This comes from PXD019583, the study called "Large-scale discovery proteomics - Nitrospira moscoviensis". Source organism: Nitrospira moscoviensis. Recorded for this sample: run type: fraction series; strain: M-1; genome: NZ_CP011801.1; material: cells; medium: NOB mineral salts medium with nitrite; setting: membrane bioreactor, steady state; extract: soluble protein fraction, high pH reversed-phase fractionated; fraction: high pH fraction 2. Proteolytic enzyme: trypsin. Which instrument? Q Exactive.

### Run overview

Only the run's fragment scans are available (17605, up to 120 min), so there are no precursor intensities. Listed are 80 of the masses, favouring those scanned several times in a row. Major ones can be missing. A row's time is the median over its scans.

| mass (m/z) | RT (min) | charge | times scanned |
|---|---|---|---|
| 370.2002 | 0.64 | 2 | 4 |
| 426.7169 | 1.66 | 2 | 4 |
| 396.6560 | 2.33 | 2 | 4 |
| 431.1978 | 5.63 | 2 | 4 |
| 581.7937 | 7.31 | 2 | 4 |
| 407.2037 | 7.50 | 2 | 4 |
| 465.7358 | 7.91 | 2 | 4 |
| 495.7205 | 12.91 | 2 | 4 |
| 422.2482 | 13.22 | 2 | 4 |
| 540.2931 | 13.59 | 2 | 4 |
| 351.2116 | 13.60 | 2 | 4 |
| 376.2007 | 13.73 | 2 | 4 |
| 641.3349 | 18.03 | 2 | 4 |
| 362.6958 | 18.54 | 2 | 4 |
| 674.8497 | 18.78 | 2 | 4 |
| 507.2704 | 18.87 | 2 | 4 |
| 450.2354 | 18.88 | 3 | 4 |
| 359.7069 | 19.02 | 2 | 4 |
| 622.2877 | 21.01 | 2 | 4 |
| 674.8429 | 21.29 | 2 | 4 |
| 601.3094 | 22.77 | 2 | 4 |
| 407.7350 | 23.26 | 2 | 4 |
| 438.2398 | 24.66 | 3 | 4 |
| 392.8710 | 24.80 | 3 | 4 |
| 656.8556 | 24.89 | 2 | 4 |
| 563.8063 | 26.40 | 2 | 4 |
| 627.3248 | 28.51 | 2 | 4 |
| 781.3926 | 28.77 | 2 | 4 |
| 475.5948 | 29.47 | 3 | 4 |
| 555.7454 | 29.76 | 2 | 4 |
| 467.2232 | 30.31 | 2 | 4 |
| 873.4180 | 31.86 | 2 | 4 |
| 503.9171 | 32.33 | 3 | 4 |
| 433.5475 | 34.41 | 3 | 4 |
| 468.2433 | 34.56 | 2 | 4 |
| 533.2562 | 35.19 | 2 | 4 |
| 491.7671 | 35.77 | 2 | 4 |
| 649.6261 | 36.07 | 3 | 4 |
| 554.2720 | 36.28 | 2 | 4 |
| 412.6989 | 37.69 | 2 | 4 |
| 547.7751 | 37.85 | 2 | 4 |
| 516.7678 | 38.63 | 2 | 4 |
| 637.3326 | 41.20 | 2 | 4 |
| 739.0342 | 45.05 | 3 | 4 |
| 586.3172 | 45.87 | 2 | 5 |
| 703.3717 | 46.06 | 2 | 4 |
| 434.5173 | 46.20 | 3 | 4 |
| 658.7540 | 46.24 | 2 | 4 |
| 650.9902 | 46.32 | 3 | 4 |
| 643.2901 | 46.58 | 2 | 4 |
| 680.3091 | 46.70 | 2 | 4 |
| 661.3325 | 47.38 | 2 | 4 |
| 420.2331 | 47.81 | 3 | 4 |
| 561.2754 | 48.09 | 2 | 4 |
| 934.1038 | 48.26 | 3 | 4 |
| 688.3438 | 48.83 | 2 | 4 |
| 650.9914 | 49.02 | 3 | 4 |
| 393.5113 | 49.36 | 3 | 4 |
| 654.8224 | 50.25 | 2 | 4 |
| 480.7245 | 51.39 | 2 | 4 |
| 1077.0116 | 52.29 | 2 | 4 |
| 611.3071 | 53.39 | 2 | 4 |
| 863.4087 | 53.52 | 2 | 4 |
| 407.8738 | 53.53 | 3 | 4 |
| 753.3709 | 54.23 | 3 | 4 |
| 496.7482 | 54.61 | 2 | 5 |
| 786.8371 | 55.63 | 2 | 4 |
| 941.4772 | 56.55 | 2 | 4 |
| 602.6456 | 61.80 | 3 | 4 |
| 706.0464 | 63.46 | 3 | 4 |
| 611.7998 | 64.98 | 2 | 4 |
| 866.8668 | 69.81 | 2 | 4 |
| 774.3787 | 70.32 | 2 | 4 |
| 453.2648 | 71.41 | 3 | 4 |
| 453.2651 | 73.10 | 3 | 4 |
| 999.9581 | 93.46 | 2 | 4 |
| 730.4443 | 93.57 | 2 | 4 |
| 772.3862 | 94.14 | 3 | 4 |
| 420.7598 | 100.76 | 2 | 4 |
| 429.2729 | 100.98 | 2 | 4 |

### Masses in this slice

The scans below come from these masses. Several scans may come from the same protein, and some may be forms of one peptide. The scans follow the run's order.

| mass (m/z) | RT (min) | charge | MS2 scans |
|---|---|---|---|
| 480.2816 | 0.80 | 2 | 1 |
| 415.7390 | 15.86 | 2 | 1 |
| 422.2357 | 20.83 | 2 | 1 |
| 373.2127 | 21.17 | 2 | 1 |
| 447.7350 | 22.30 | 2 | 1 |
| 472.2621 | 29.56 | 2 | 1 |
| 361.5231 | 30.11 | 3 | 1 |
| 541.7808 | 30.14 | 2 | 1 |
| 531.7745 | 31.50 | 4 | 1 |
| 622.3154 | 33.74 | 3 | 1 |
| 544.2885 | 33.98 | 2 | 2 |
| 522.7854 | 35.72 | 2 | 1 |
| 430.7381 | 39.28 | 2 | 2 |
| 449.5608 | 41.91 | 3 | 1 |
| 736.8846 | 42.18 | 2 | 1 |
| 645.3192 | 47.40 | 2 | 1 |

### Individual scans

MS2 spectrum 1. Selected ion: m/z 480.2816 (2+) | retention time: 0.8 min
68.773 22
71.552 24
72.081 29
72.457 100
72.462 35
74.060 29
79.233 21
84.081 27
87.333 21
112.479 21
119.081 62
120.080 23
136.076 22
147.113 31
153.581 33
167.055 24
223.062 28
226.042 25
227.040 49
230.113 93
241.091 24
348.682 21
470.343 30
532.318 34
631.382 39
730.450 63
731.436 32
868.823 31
Best candidate: TQVVGATKR
P(correct): 0.90
Ion assignments: y5+ = 532.318, y6+ = 631.382, y7+ = 730.450, b2+ = 230.113, a1+ = 74.060, Imm-V = 72.081, Imm-K-NH3 = 84.081

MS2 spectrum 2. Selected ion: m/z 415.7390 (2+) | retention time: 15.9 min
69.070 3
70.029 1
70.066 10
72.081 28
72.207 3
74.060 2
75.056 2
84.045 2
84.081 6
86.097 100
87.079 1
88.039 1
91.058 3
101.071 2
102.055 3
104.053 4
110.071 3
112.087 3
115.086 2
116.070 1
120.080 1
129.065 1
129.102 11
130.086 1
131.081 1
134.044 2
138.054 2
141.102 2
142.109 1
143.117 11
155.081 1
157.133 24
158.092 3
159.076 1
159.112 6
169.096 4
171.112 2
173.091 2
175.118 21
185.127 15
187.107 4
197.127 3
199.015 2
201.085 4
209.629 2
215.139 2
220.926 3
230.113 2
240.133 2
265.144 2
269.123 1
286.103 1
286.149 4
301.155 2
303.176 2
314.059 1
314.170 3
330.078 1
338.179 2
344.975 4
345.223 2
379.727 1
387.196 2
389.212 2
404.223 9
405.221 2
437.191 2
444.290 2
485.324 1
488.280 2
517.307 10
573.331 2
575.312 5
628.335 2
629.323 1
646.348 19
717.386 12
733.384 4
Best candidate: IAEITQR
P(correct): 0.99
Ion assignments: y1+ = 175.118, y2+ = 303.176, y3+ = 404.223, y4+ = 517.307, y5+ = 646.348, y6+ = 717.386, b2+ = 185.127, b3+ = 314.170, y1-NH3+ = 158.092, y2-NH3+ = 286.149, y3-NH3+ = 387.196, y5-H2O+ = 628.335, y5-NH3+ = 629.323, a2+ = 157.133, int. AE-CO = 173.091, int. IT-H2O = 197.127, int. AE = 201.085, int. IT = 215.139, int. TQ = 230.113, Imm-T = 74.060, Imm-E-H2O = 84.045, Imm-L/I = 86.097, Imm-Q = 101.071, Imm-E = 102.055, Imm-R-NH3 = 112.087
Probably mixed in: VSASVVDR, charge 2, m/z 416.73; its peaks: b2+ = 187.107, y3+ = 389.212, y4+ = 488.280, y5+ = 575.312, y7+ = 733.384

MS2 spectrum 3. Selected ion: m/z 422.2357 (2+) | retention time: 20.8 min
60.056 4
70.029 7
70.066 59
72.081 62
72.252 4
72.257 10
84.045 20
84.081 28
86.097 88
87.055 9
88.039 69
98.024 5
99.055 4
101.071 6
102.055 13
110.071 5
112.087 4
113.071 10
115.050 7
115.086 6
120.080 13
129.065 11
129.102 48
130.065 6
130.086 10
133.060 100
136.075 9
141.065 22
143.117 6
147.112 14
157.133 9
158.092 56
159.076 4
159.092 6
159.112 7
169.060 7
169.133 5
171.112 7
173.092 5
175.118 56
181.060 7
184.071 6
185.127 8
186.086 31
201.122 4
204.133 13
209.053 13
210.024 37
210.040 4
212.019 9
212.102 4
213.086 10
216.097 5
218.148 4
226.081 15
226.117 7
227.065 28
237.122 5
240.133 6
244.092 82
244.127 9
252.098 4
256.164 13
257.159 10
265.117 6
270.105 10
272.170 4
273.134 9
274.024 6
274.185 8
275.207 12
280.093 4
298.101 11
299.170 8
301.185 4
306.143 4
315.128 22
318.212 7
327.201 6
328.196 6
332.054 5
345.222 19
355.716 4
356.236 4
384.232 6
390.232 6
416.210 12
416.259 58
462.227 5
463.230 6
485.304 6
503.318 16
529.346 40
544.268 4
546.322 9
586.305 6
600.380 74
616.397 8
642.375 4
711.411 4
Best candidate: DQALAAVR
P(correct): 0.99
Ion assignments: y1+ = 175.118, y2+ = 274.185, y3+ = 345.222, y4+ = 416.259, y5+ = 529.346, y6+ = 600.380, b2+ = 244.092, b3+ = 315.128, y1-NH3+ = 158.092, y2-NH3+ = 257.159, y3-NH3+ = 328.196, y7-NH3+ = 711.411, b2-H2O+ = 226.081, b2-NH3+ = 227.065, b3-NH3+ = 298.101, a1+ = 88.039, a2+ = 216.097, int. AV-CO = 143.117, int. AL-CO = 157.133, int. AV = 171.112, int. AL = 185.127, int. ALA = 256.164, int. ALAA = 327.201, Imm-V = 72.081, Imm-Q-NH3 = 84.045, Imm-L/I = 86.097, Imm-Q = 101.071, Imm-R-NH3 = 112.087

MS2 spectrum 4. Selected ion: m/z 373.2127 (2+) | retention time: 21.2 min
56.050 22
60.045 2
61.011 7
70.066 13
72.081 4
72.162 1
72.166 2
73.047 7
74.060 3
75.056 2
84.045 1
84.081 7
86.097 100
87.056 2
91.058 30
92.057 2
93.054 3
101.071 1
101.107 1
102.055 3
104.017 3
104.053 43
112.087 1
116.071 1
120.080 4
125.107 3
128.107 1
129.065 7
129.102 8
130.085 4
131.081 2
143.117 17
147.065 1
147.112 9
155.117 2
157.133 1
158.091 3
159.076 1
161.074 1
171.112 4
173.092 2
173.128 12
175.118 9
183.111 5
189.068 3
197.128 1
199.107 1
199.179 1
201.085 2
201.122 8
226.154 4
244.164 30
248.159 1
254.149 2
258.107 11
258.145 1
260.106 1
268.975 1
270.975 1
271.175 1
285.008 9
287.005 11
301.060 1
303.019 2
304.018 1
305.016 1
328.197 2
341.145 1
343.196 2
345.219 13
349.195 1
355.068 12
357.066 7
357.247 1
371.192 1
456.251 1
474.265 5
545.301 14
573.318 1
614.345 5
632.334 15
Best candidate: LSAEGLR
P(correct): 0.99
Ion assignments: y1+ = 175.118, y3+ = 345.219, y4+ = 474.265, y5+ = 545.301, y6+ = 632.334, b2+ = 201.122, y1-NH3+ = 158.091, y2-NH3+ = 271.175, y3-NH3+ = 328.197, y4-H2O+ = 456.251, b2-H2O+ = 183.111, b3-H2O+ = 254.149, a2+ = 173.128, a3+ = 244.164, int. SA-CO = 131.081, int. GL-CO = 143.117, int. SA = 159.076, int. GL = 171.112, int. AE-CO = 173.092, int. AE = 201.085, int. AEG = 258.107, int. AEGL = 371.192, Imm-S = 60.045, Imm-E-H2O = 84.045, Imm-L/I = 86.097, Imm-E = 102.055, Imm-R-NH3 = 112.087

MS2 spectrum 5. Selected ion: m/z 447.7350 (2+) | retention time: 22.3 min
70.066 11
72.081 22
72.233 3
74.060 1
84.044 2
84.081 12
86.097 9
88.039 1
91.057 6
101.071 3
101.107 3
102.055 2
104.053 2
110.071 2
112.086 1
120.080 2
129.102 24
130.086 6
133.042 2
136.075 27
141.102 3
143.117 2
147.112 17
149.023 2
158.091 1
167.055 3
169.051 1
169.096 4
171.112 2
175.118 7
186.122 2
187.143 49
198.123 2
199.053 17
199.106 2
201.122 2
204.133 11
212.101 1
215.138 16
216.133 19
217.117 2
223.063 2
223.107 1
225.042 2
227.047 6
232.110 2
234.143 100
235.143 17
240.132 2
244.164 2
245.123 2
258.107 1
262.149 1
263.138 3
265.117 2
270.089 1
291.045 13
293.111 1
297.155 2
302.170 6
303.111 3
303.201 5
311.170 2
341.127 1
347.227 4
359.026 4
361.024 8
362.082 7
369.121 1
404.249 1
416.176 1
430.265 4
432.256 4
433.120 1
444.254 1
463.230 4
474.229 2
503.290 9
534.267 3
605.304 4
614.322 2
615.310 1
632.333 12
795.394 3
Best candidate: VYEAGLSR
P(correct): 0.99
Ion assignments: y1+ = 175.118, y2+ = 262.149, y4+ = 432.256, y5+ = 503.290, y6+ = 632.333, y7+ = 795.394, b2+ = 263.138, y1-NH3+ = 158.091, y2-NH3+ = 245.123, y6-H2O+ = 614.322, b6-H2O+ = 615.310, a2+ = 235.143, int. EAG = 258.107, Imm-V = 72.081, Imm-E-H2O = 84.044, Imm-L/I = 86.097, Imm-E = 102.055, Imm-R-NH3 = 112.086, Imm-Y = 136.075

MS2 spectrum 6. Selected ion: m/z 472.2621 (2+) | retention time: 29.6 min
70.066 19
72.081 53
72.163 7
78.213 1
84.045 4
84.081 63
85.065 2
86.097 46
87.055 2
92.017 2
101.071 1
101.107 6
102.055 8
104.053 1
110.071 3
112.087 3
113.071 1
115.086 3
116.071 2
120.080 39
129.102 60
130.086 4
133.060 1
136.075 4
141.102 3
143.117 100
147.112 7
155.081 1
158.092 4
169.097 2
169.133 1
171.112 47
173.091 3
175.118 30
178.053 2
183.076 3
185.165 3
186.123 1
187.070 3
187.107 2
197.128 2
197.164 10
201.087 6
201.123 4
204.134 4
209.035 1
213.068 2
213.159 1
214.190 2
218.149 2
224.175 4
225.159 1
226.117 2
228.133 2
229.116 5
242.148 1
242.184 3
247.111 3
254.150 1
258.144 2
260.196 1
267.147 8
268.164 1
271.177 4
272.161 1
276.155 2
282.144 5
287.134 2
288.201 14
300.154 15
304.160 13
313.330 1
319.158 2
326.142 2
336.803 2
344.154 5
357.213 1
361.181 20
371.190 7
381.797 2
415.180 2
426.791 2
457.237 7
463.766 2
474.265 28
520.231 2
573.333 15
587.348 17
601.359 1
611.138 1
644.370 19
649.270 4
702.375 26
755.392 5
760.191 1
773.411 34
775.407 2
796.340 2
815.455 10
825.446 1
Best candidate: AVEAVLGER
P(correct): 0.99
Ion assignments: y1+ = 175.118, y2+ = 304.160, y3+ = 361.181, y4+ = 474.265, y5+ = 573.333, y6+ = 644.370, y7+ = 773.411, b2+ = 171.112, b3+ = 300.154, b4+ = 371.190, y1-NH3+ = 158.092, y2-NH3+ = 287.134, y3-NH3+ = 344.154, y4-NH3+ = 457.237, b3-H2O+ = 282.144, a2+ = 143.117, a3+ = 272.161, int. EA-CO = 173.091, int. EA-H2O = 183.076, int. VL-CO = 185.165, int. GE = 187.070, int. EA = 201.087, int. VE-CO = 201.123, int. VL = 213.159, int. VE = 229.116, Imm-V = 72.081, Imm-E-H2O = 84.045, Imm-L/I = 86.097, Imm-E = 102.055, Imm-R-NH3 = 112.087
Probably mixed in: KIDIGEIR, charge 2, m/z 472.28; its peaks: b2+ = 242.184, y2+ = 288.201, b3+ = 357.213, y5+ = 587.348, y6+ = 702.375, y7+ = 815.455

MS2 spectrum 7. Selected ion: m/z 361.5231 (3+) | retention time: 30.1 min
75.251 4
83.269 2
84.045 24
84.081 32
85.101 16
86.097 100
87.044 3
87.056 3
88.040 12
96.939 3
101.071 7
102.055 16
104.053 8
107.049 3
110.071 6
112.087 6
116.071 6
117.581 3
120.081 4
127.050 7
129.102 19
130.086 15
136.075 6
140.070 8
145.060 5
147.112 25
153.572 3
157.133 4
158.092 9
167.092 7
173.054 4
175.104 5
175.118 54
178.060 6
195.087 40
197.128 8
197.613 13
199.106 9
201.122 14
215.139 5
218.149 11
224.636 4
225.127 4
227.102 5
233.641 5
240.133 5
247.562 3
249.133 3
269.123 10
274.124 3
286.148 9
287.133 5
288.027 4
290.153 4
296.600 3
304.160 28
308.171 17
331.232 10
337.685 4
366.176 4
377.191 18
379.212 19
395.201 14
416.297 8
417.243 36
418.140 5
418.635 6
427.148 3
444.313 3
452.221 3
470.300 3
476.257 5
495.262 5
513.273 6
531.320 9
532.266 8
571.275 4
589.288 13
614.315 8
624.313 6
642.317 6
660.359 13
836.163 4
Best candidate: GHLSVGDLER
P(correct): 0.99
Ion assignments: y1+ = 175.118, y2+ = 304.160, y3+ = 417.243, y4+ = 532.266, y5+ = 589.288, y9++ = 513.273, b2+ = 195.087, b3+ = 308.171, b4+ = 395.201, y1-NH3+ = 158.092, y2-H2O+ = 286.148, y2-NH3+ = 287.133, y5-H2O+ = 571.275, b4-H2O+ = 377.191, b5-H2O+ = 476.257, a2+ = 167.092, int. GD-CO = 145.060, int. GD = 173.054, int. LS = 201.122, Imm-E-H2O = 84.045, Imm-L/I = 86.097, Imm-D = 88.040, Imm-E = 102.055, Imm-H = 110.071, Imm-R-NH3 = 112.087

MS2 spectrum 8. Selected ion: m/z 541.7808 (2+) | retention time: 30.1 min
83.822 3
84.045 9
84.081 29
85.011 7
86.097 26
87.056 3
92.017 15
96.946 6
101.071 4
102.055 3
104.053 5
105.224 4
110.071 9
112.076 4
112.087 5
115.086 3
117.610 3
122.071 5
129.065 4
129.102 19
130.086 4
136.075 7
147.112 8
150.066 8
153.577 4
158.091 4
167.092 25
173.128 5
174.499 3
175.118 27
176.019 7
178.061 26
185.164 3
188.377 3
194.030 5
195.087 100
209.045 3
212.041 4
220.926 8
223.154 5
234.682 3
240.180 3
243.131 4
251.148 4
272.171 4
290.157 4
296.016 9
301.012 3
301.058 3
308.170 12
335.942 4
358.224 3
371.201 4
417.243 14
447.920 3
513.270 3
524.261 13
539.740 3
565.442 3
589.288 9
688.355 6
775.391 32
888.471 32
Same neutral mass as scan 7, in a different charge state and at about the same time. Recurring here: scan 7's b2+, b3+, y1+, y3+, y5+ and y9++.
Best candidate: GHLSVGDLER
P(correct): 0.99
Ion assignments: y1+ = 175.118, y3+ = 417.243, y5+ = 589.288, y6+ = 688.355, y7+ = 775.391, y8+ = 888.471, y9++ = 513.270, b2+ = 195.087, b3+ = 308.170, y1-NH3+ = 158.091, b3-H2O+ = 290.157, a2+ = 167.092, int. HL-CO = 223.154, int. LE = 243.131, int. HL = 251.148, Imm-E-H2O = 84.045, Imm-L/I = 86.097, Imm-E = 102.055, Imm-H = 110.071, Imm-R-NH3 = 112.087

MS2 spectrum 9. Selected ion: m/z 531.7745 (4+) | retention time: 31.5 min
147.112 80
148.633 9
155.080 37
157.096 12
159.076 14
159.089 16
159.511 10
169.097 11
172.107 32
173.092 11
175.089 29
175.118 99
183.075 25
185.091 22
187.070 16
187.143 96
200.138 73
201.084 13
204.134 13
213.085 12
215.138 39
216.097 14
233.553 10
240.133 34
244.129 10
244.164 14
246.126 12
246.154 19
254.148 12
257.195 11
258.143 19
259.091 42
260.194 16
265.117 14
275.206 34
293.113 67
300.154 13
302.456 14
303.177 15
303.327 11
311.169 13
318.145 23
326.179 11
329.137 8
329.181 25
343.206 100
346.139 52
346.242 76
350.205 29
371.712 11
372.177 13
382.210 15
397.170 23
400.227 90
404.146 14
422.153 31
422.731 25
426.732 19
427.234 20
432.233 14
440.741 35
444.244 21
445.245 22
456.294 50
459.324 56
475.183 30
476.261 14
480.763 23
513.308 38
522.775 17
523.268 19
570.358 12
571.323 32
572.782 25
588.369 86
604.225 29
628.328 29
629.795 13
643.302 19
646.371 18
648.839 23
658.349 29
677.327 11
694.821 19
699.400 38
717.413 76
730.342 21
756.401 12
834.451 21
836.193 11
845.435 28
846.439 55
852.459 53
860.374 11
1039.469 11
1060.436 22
Best candidate: EKIDAAPSNTKDPPSDLPAR at M+2
P(correct): 0.90
Ion assignments: y1+ = 175.118, y2+ = 246.154, y3+ = 343.206, y3++ = 172.107, y4+ = 456.294, y5+ = 571.323, y6+ = 658.349, y8+ = 852.459, y8++ = 426.732, b2+ = 258.143, b6+ = 628.328, y3-NH3+ = 326.179, y8-H2O+ = 834.451, b2-H2O+ = 240.133, int. IDA = 300.154, int. DPPS = 397.170, int. PSNTKD = 643.302, y8++ isotope = 427.234

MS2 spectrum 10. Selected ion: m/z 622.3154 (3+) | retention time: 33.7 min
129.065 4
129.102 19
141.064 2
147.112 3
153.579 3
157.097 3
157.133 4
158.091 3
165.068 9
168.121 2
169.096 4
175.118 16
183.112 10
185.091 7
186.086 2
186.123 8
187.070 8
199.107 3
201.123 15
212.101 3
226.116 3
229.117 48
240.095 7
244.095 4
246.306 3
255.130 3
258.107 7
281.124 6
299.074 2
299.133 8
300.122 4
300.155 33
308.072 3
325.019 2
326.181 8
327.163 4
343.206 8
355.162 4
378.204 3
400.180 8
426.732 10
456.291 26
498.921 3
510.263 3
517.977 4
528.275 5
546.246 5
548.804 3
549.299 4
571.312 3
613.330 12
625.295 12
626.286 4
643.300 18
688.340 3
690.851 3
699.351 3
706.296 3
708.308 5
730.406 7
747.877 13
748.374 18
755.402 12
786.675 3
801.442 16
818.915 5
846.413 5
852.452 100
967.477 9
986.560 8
Best candidate: IDAAPSNTKDPPSDLPAR
P(correct): 0.99
Ion assignments: y1+ = 175.118, y3+ = 343.206, y4+ = 456.291, y5+ = 571.312, y7+ = 755.402, y7++ = 378.204, y8+ = 852.452, y8++ = 426.732, y9+ = 967.477, y13++ = 699.351, y14++ = 747.877, y16++ = 818.915, b2+ = 229.117, b3+ = 300.155, y1-NH3+ = 158.091, y3-NH3+ = 326.181, a2+ = 201.123, int. PS-CO = 157.097, int. AP = 169.096, int. PS = 185.091, int. DA = 187.070, int. DAA = 258.107, int. PSN-H2O = 281.124, int. PSN = 299.133, int. AAPS = 327.163, int. DAAP = 355.162, int. PSNT = 400.180, int. PSNTK = 528.275, int. PSNTKD = 643.300, y14++ isotope = 748.374

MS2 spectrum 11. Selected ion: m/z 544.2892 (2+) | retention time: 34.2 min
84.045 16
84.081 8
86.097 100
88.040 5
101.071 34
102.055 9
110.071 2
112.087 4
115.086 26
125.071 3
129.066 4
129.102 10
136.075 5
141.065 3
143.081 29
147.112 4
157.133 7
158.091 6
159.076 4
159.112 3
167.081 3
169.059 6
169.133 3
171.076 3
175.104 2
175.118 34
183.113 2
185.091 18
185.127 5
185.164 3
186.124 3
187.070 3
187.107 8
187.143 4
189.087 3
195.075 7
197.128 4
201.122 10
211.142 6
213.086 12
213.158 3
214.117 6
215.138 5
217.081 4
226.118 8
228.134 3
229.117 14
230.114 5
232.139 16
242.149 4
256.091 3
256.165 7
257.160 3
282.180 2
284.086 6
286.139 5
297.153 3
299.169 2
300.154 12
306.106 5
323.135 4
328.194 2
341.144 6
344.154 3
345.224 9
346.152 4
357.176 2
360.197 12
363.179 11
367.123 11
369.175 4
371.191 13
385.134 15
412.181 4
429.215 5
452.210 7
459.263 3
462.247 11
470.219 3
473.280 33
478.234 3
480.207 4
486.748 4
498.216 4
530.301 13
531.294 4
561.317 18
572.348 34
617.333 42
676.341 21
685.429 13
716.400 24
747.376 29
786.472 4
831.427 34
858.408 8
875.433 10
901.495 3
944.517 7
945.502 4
Best candidate: AALDVSANAVR at M+1
P(correct): 0.50
Ion assignments: y1+ = 175.118, y3+ = 345.224, y4+ = 459.263, y5+ = 530.301, y6+ = 617.333, y7+ = 716.400, y8+ = 831.427, y9+ = 944.517, b2+ = 143.081, b3+ = 256.165, b4+ = 371.191, y1-NH3+ = 158.091, y2-NH3+ = 257.160, y3-NH3+ = 328.194, b2-H2O+ = 125.071, a2+ = 115.086, int. ALD = 300.154, int. SANA = 344.154, Imm-L/I = 86.097, Imm-D = 88.040, Imm-R-NH3 = 112.087

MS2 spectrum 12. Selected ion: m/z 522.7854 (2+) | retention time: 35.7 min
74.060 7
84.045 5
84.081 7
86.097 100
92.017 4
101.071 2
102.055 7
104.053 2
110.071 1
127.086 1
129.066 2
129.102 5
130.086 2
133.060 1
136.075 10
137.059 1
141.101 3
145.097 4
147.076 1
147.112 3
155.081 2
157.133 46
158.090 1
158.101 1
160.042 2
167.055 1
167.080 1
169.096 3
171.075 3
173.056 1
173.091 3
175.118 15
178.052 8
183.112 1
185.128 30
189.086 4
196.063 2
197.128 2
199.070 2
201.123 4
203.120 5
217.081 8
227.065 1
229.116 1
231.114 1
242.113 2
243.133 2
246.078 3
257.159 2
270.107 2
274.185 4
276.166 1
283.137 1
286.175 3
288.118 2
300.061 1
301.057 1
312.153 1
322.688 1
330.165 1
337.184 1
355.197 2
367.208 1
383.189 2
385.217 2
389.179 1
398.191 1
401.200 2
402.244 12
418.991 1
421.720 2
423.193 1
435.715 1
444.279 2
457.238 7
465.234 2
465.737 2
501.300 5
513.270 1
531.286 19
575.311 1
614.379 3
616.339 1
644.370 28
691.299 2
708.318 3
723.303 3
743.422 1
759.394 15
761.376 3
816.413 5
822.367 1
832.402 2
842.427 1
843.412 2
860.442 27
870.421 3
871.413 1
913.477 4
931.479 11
Best candidate: LATDLEQVR
P(correct): 0.99
Ion assignments: y1+ = 175.118, y2+ = 274.185, y3+ = 402.244, y4+ = 531.286, y5+ = 644.370, y5++ = 322.688, y6+ = 759.394, y7+ = 860.442, y8+ = 931.479, b2+ = 185.128, b3+ = 286.175, b4+ = 401.200, y1-NH3+ = 158.090, y2-NH3+ = 257.159, y3-NH3+ = 385.217, y4-H2O+ = 513.270, y7-H2O+ = 842.427, y7-NH3+ = 843.412, y7-H2O++ = 421.720, y8-H2O+ = 913.477, y8-H2O++ = 457.238, b4-H2O+ = 383.189, a2+ = 157.133, int. AT-CO = 145.097, int. AT-H2O = 155.081, int. AT = 173.091, int. TD-CO = 189.086, int. TD-H2O = 199.070, int. DL-CO = 201.123, int. TD = 217.081, int. DL = 229.116, int. LE = 243.133, int. ATD-H2O = 270.107, int. ATD = 288.118, int. TDL-H2O = 312.153, int. TDL = 330.165, Imm-T = 74.060, Imm-E-H2O = 84.045, Imm-L/I = 86.097, Imm-Q = 101.071, Imm-E = 102.055

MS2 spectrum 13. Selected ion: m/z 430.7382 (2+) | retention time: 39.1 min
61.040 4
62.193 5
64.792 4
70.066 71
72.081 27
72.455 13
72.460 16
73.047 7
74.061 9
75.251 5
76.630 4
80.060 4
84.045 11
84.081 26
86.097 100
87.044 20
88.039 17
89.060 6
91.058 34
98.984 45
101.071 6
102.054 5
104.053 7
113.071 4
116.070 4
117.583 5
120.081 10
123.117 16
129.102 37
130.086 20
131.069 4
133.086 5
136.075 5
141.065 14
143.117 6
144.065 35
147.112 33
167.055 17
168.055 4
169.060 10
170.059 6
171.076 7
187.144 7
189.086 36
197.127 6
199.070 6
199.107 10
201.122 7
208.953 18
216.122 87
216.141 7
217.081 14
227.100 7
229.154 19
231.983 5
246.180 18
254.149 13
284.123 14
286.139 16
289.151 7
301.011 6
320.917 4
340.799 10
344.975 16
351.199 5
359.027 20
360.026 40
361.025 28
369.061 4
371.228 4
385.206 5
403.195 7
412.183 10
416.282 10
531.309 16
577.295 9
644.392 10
Best candidate: DTLDGIVK
P(correct): 0.99
Ion assignments: y1+ = 147.112, y2+ = 246.180, y4+ = 416.282, y5+ = 531.309, y6+ = 644.392, b2+ = 217.081, y1-H2O+ = 129.102, y1-NH3+ = 130.086, y2-NH3+ = 229.154, b2-H2O+ = 199.070, a1+ = 88.039, a2+ = 189.086, int. LDG = 286.139, int. DGIV = 385.206, Imm-V = 72.081, Imm-T = 74.061, Imm-K-NH3 = 84.081, Imm-L/I = 86.097

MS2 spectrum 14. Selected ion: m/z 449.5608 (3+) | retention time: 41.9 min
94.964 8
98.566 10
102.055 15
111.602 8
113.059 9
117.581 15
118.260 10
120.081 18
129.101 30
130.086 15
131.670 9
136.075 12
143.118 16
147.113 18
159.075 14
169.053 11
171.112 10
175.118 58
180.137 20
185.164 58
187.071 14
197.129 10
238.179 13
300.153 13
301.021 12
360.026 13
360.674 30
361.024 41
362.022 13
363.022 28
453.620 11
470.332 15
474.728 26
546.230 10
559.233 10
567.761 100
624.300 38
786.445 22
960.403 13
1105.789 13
Best candidate: VLGELDREMER
P(correct): 0.95
Ion assignments: y1+ = 175.118, y5++ = 360.674, y7++ = 474.728, y9++ = 567.761, y10++ = 624.300, y4-H2O+ = 546.230, a2+ = 185.164, int. LGE = 300.153, Imm-E = 102.055

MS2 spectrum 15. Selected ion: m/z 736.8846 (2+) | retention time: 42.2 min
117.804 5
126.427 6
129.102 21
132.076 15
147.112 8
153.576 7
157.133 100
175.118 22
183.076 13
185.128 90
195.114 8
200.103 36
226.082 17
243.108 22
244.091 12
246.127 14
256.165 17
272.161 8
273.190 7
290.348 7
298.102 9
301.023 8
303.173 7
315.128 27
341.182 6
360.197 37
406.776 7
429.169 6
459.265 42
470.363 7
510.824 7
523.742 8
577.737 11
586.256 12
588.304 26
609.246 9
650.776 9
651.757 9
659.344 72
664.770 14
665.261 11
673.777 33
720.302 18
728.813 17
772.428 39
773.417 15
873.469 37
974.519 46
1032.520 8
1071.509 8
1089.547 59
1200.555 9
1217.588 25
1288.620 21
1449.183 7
Best candidate: AIAQDTTIAEVGQR
P(correct): 0.99
Ion assignments: y1+ = 175.118, y2+ = 303.173, y3+ = 360.197, y4+ = 459.265, y5+ = 588.304, y6+ = 659.344, y7+ = 772.428, y8+ = 873.469, y9+ = 974.519, y10+ = 1089.547, b2+ = 185.128, b3+ = 256.165, a2+ = 157.133, int. AQ = 200.103, int. QD = 244.091, int. AQD = 315.128

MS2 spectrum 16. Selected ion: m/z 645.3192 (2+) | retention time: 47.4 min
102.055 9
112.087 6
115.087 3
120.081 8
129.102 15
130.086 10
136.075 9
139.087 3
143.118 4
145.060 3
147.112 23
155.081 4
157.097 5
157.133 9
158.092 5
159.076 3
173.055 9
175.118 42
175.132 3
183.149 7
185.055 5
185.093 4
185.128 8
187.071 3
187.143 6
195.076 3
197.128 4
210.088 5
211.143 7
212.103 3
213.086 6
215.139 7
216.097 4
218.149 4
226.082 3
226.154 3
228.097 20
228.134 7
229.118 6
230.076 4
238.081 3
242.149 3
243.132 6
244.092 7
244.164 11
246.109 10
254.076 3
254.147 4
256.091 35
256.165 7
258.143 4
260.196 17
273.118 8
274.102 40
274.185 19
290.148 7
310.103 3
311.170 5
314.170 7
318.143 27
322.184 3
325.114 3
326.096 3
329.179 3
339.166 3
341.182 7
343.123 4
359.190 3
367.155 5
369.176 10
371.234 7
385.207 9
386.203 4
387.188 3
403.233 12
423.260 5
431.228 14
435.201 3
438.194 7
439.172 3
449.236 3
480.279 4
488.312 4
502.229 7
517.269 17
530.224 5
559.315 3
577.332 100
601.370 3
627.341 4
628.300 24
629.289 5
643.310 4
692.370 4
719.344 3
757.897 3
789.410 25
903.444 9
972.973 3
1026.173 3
Best candidate: DGTLNPDPGYIK
P(correct): 0.99
Ion assignments: y1+ = 147.112, y2+ = 260.196, y3+ = 423.260, y4+ = 480.279, y5+ = 577.332, y7+ = 789.410, y8+ = 903.444, b2+ = 173.055, b3+ = 274.102, b4+ = 387.188, y1-H2O+ = 129.102, y1-NH3+ = 130.086, y7-H2O++ = 386.203, b3-H2O+ = 256.091, b4-H2O+ = 369.176, a2+ = 145.060, a3+ = 246.109, a4+ = 359.190, int. TLN-H2O = 311.170, int. PGY = 318.143, int. TLN = 329.179, int. PGYI = 431.228, int. PDPGY = 530.224, int. PDPGYI = 643.310, Imm-Y = 136.075

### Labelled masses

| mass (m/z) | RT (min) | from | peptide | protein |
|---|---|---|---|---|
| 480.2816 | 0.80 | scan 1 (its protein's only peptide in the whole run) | TQVVGATKR | Putative Fumarylacetoacetase (A0A0K2G6M8) (rests on one peptide) |
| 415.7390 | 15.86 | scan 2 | IAEITQR | smc |
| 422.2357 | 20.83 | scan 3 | DQALAAVR | Uncharacterized protein (A0A0K2G8J3) |
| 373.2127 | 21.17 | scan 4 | LSAEGLR | smc |
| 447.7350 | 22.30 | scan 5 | VYEAGLSR | gmhB |
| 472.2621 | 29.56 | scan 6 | AVEAVLGER | smc |
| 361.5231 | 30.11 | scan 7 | GHLSVGDLER | gmhB |
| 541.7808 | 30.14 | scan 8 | GHLSVGDLER | gmhB |
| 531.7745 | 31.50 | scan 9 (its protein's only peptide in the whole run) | EKIDAAPSNTKDPPSDLPAR at M+2 | Uncharacterized protein (A0A0K2GFJ7) (rests on one peptide) |
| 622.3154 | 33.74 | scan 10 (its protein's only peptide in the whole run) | IDAAPSNTKDPPSDLPAR | Uncharacterized protein (A0A0K2GFJ7) (rests on one peptide) |
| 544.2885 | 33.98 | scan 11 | AALDVSANAVR at M+1 (uncertain) | mdh, if the peptide is right |
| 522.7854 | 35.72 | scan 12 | LATDLEQVR | smc |
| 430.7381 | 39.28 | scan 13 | DTLDGIVK | mdh |
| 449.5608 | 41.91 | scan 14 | VLGELDREMER | smc |
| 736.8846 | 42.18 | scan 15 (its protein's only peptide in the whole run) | AIAQDTTIAEVGQR | CBS domain-containing protein (A0A0K2G9D0) (rests on one peptide) |
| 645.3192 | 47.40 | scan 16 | DGTLNPDPGYIK | gmhB |

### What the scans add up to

- Scans 2, 4, 6, 12 and 14: 5 peptides of Chromosome partition protein Smc (smc, A0A0K2G869). These scans cover residues 276-284, 370-380, 420-426, 551-559 and 834-840 of its 1228 residues.
- Scans 5, 7, 8 and 16: 3 peptides of lipopolysaccharide heptosyltransferase II (gmhB, A0A0K2GGF9). These scans cover residues 354-361, 399-410 and 447-456 of its 594 residues.
- Scans 9 and 10: 2 peptides of Uncharacterized protein (NITMOv2_3342, A0A0K2GFJ7). These scans cover residues 21-40 of its 316 residues.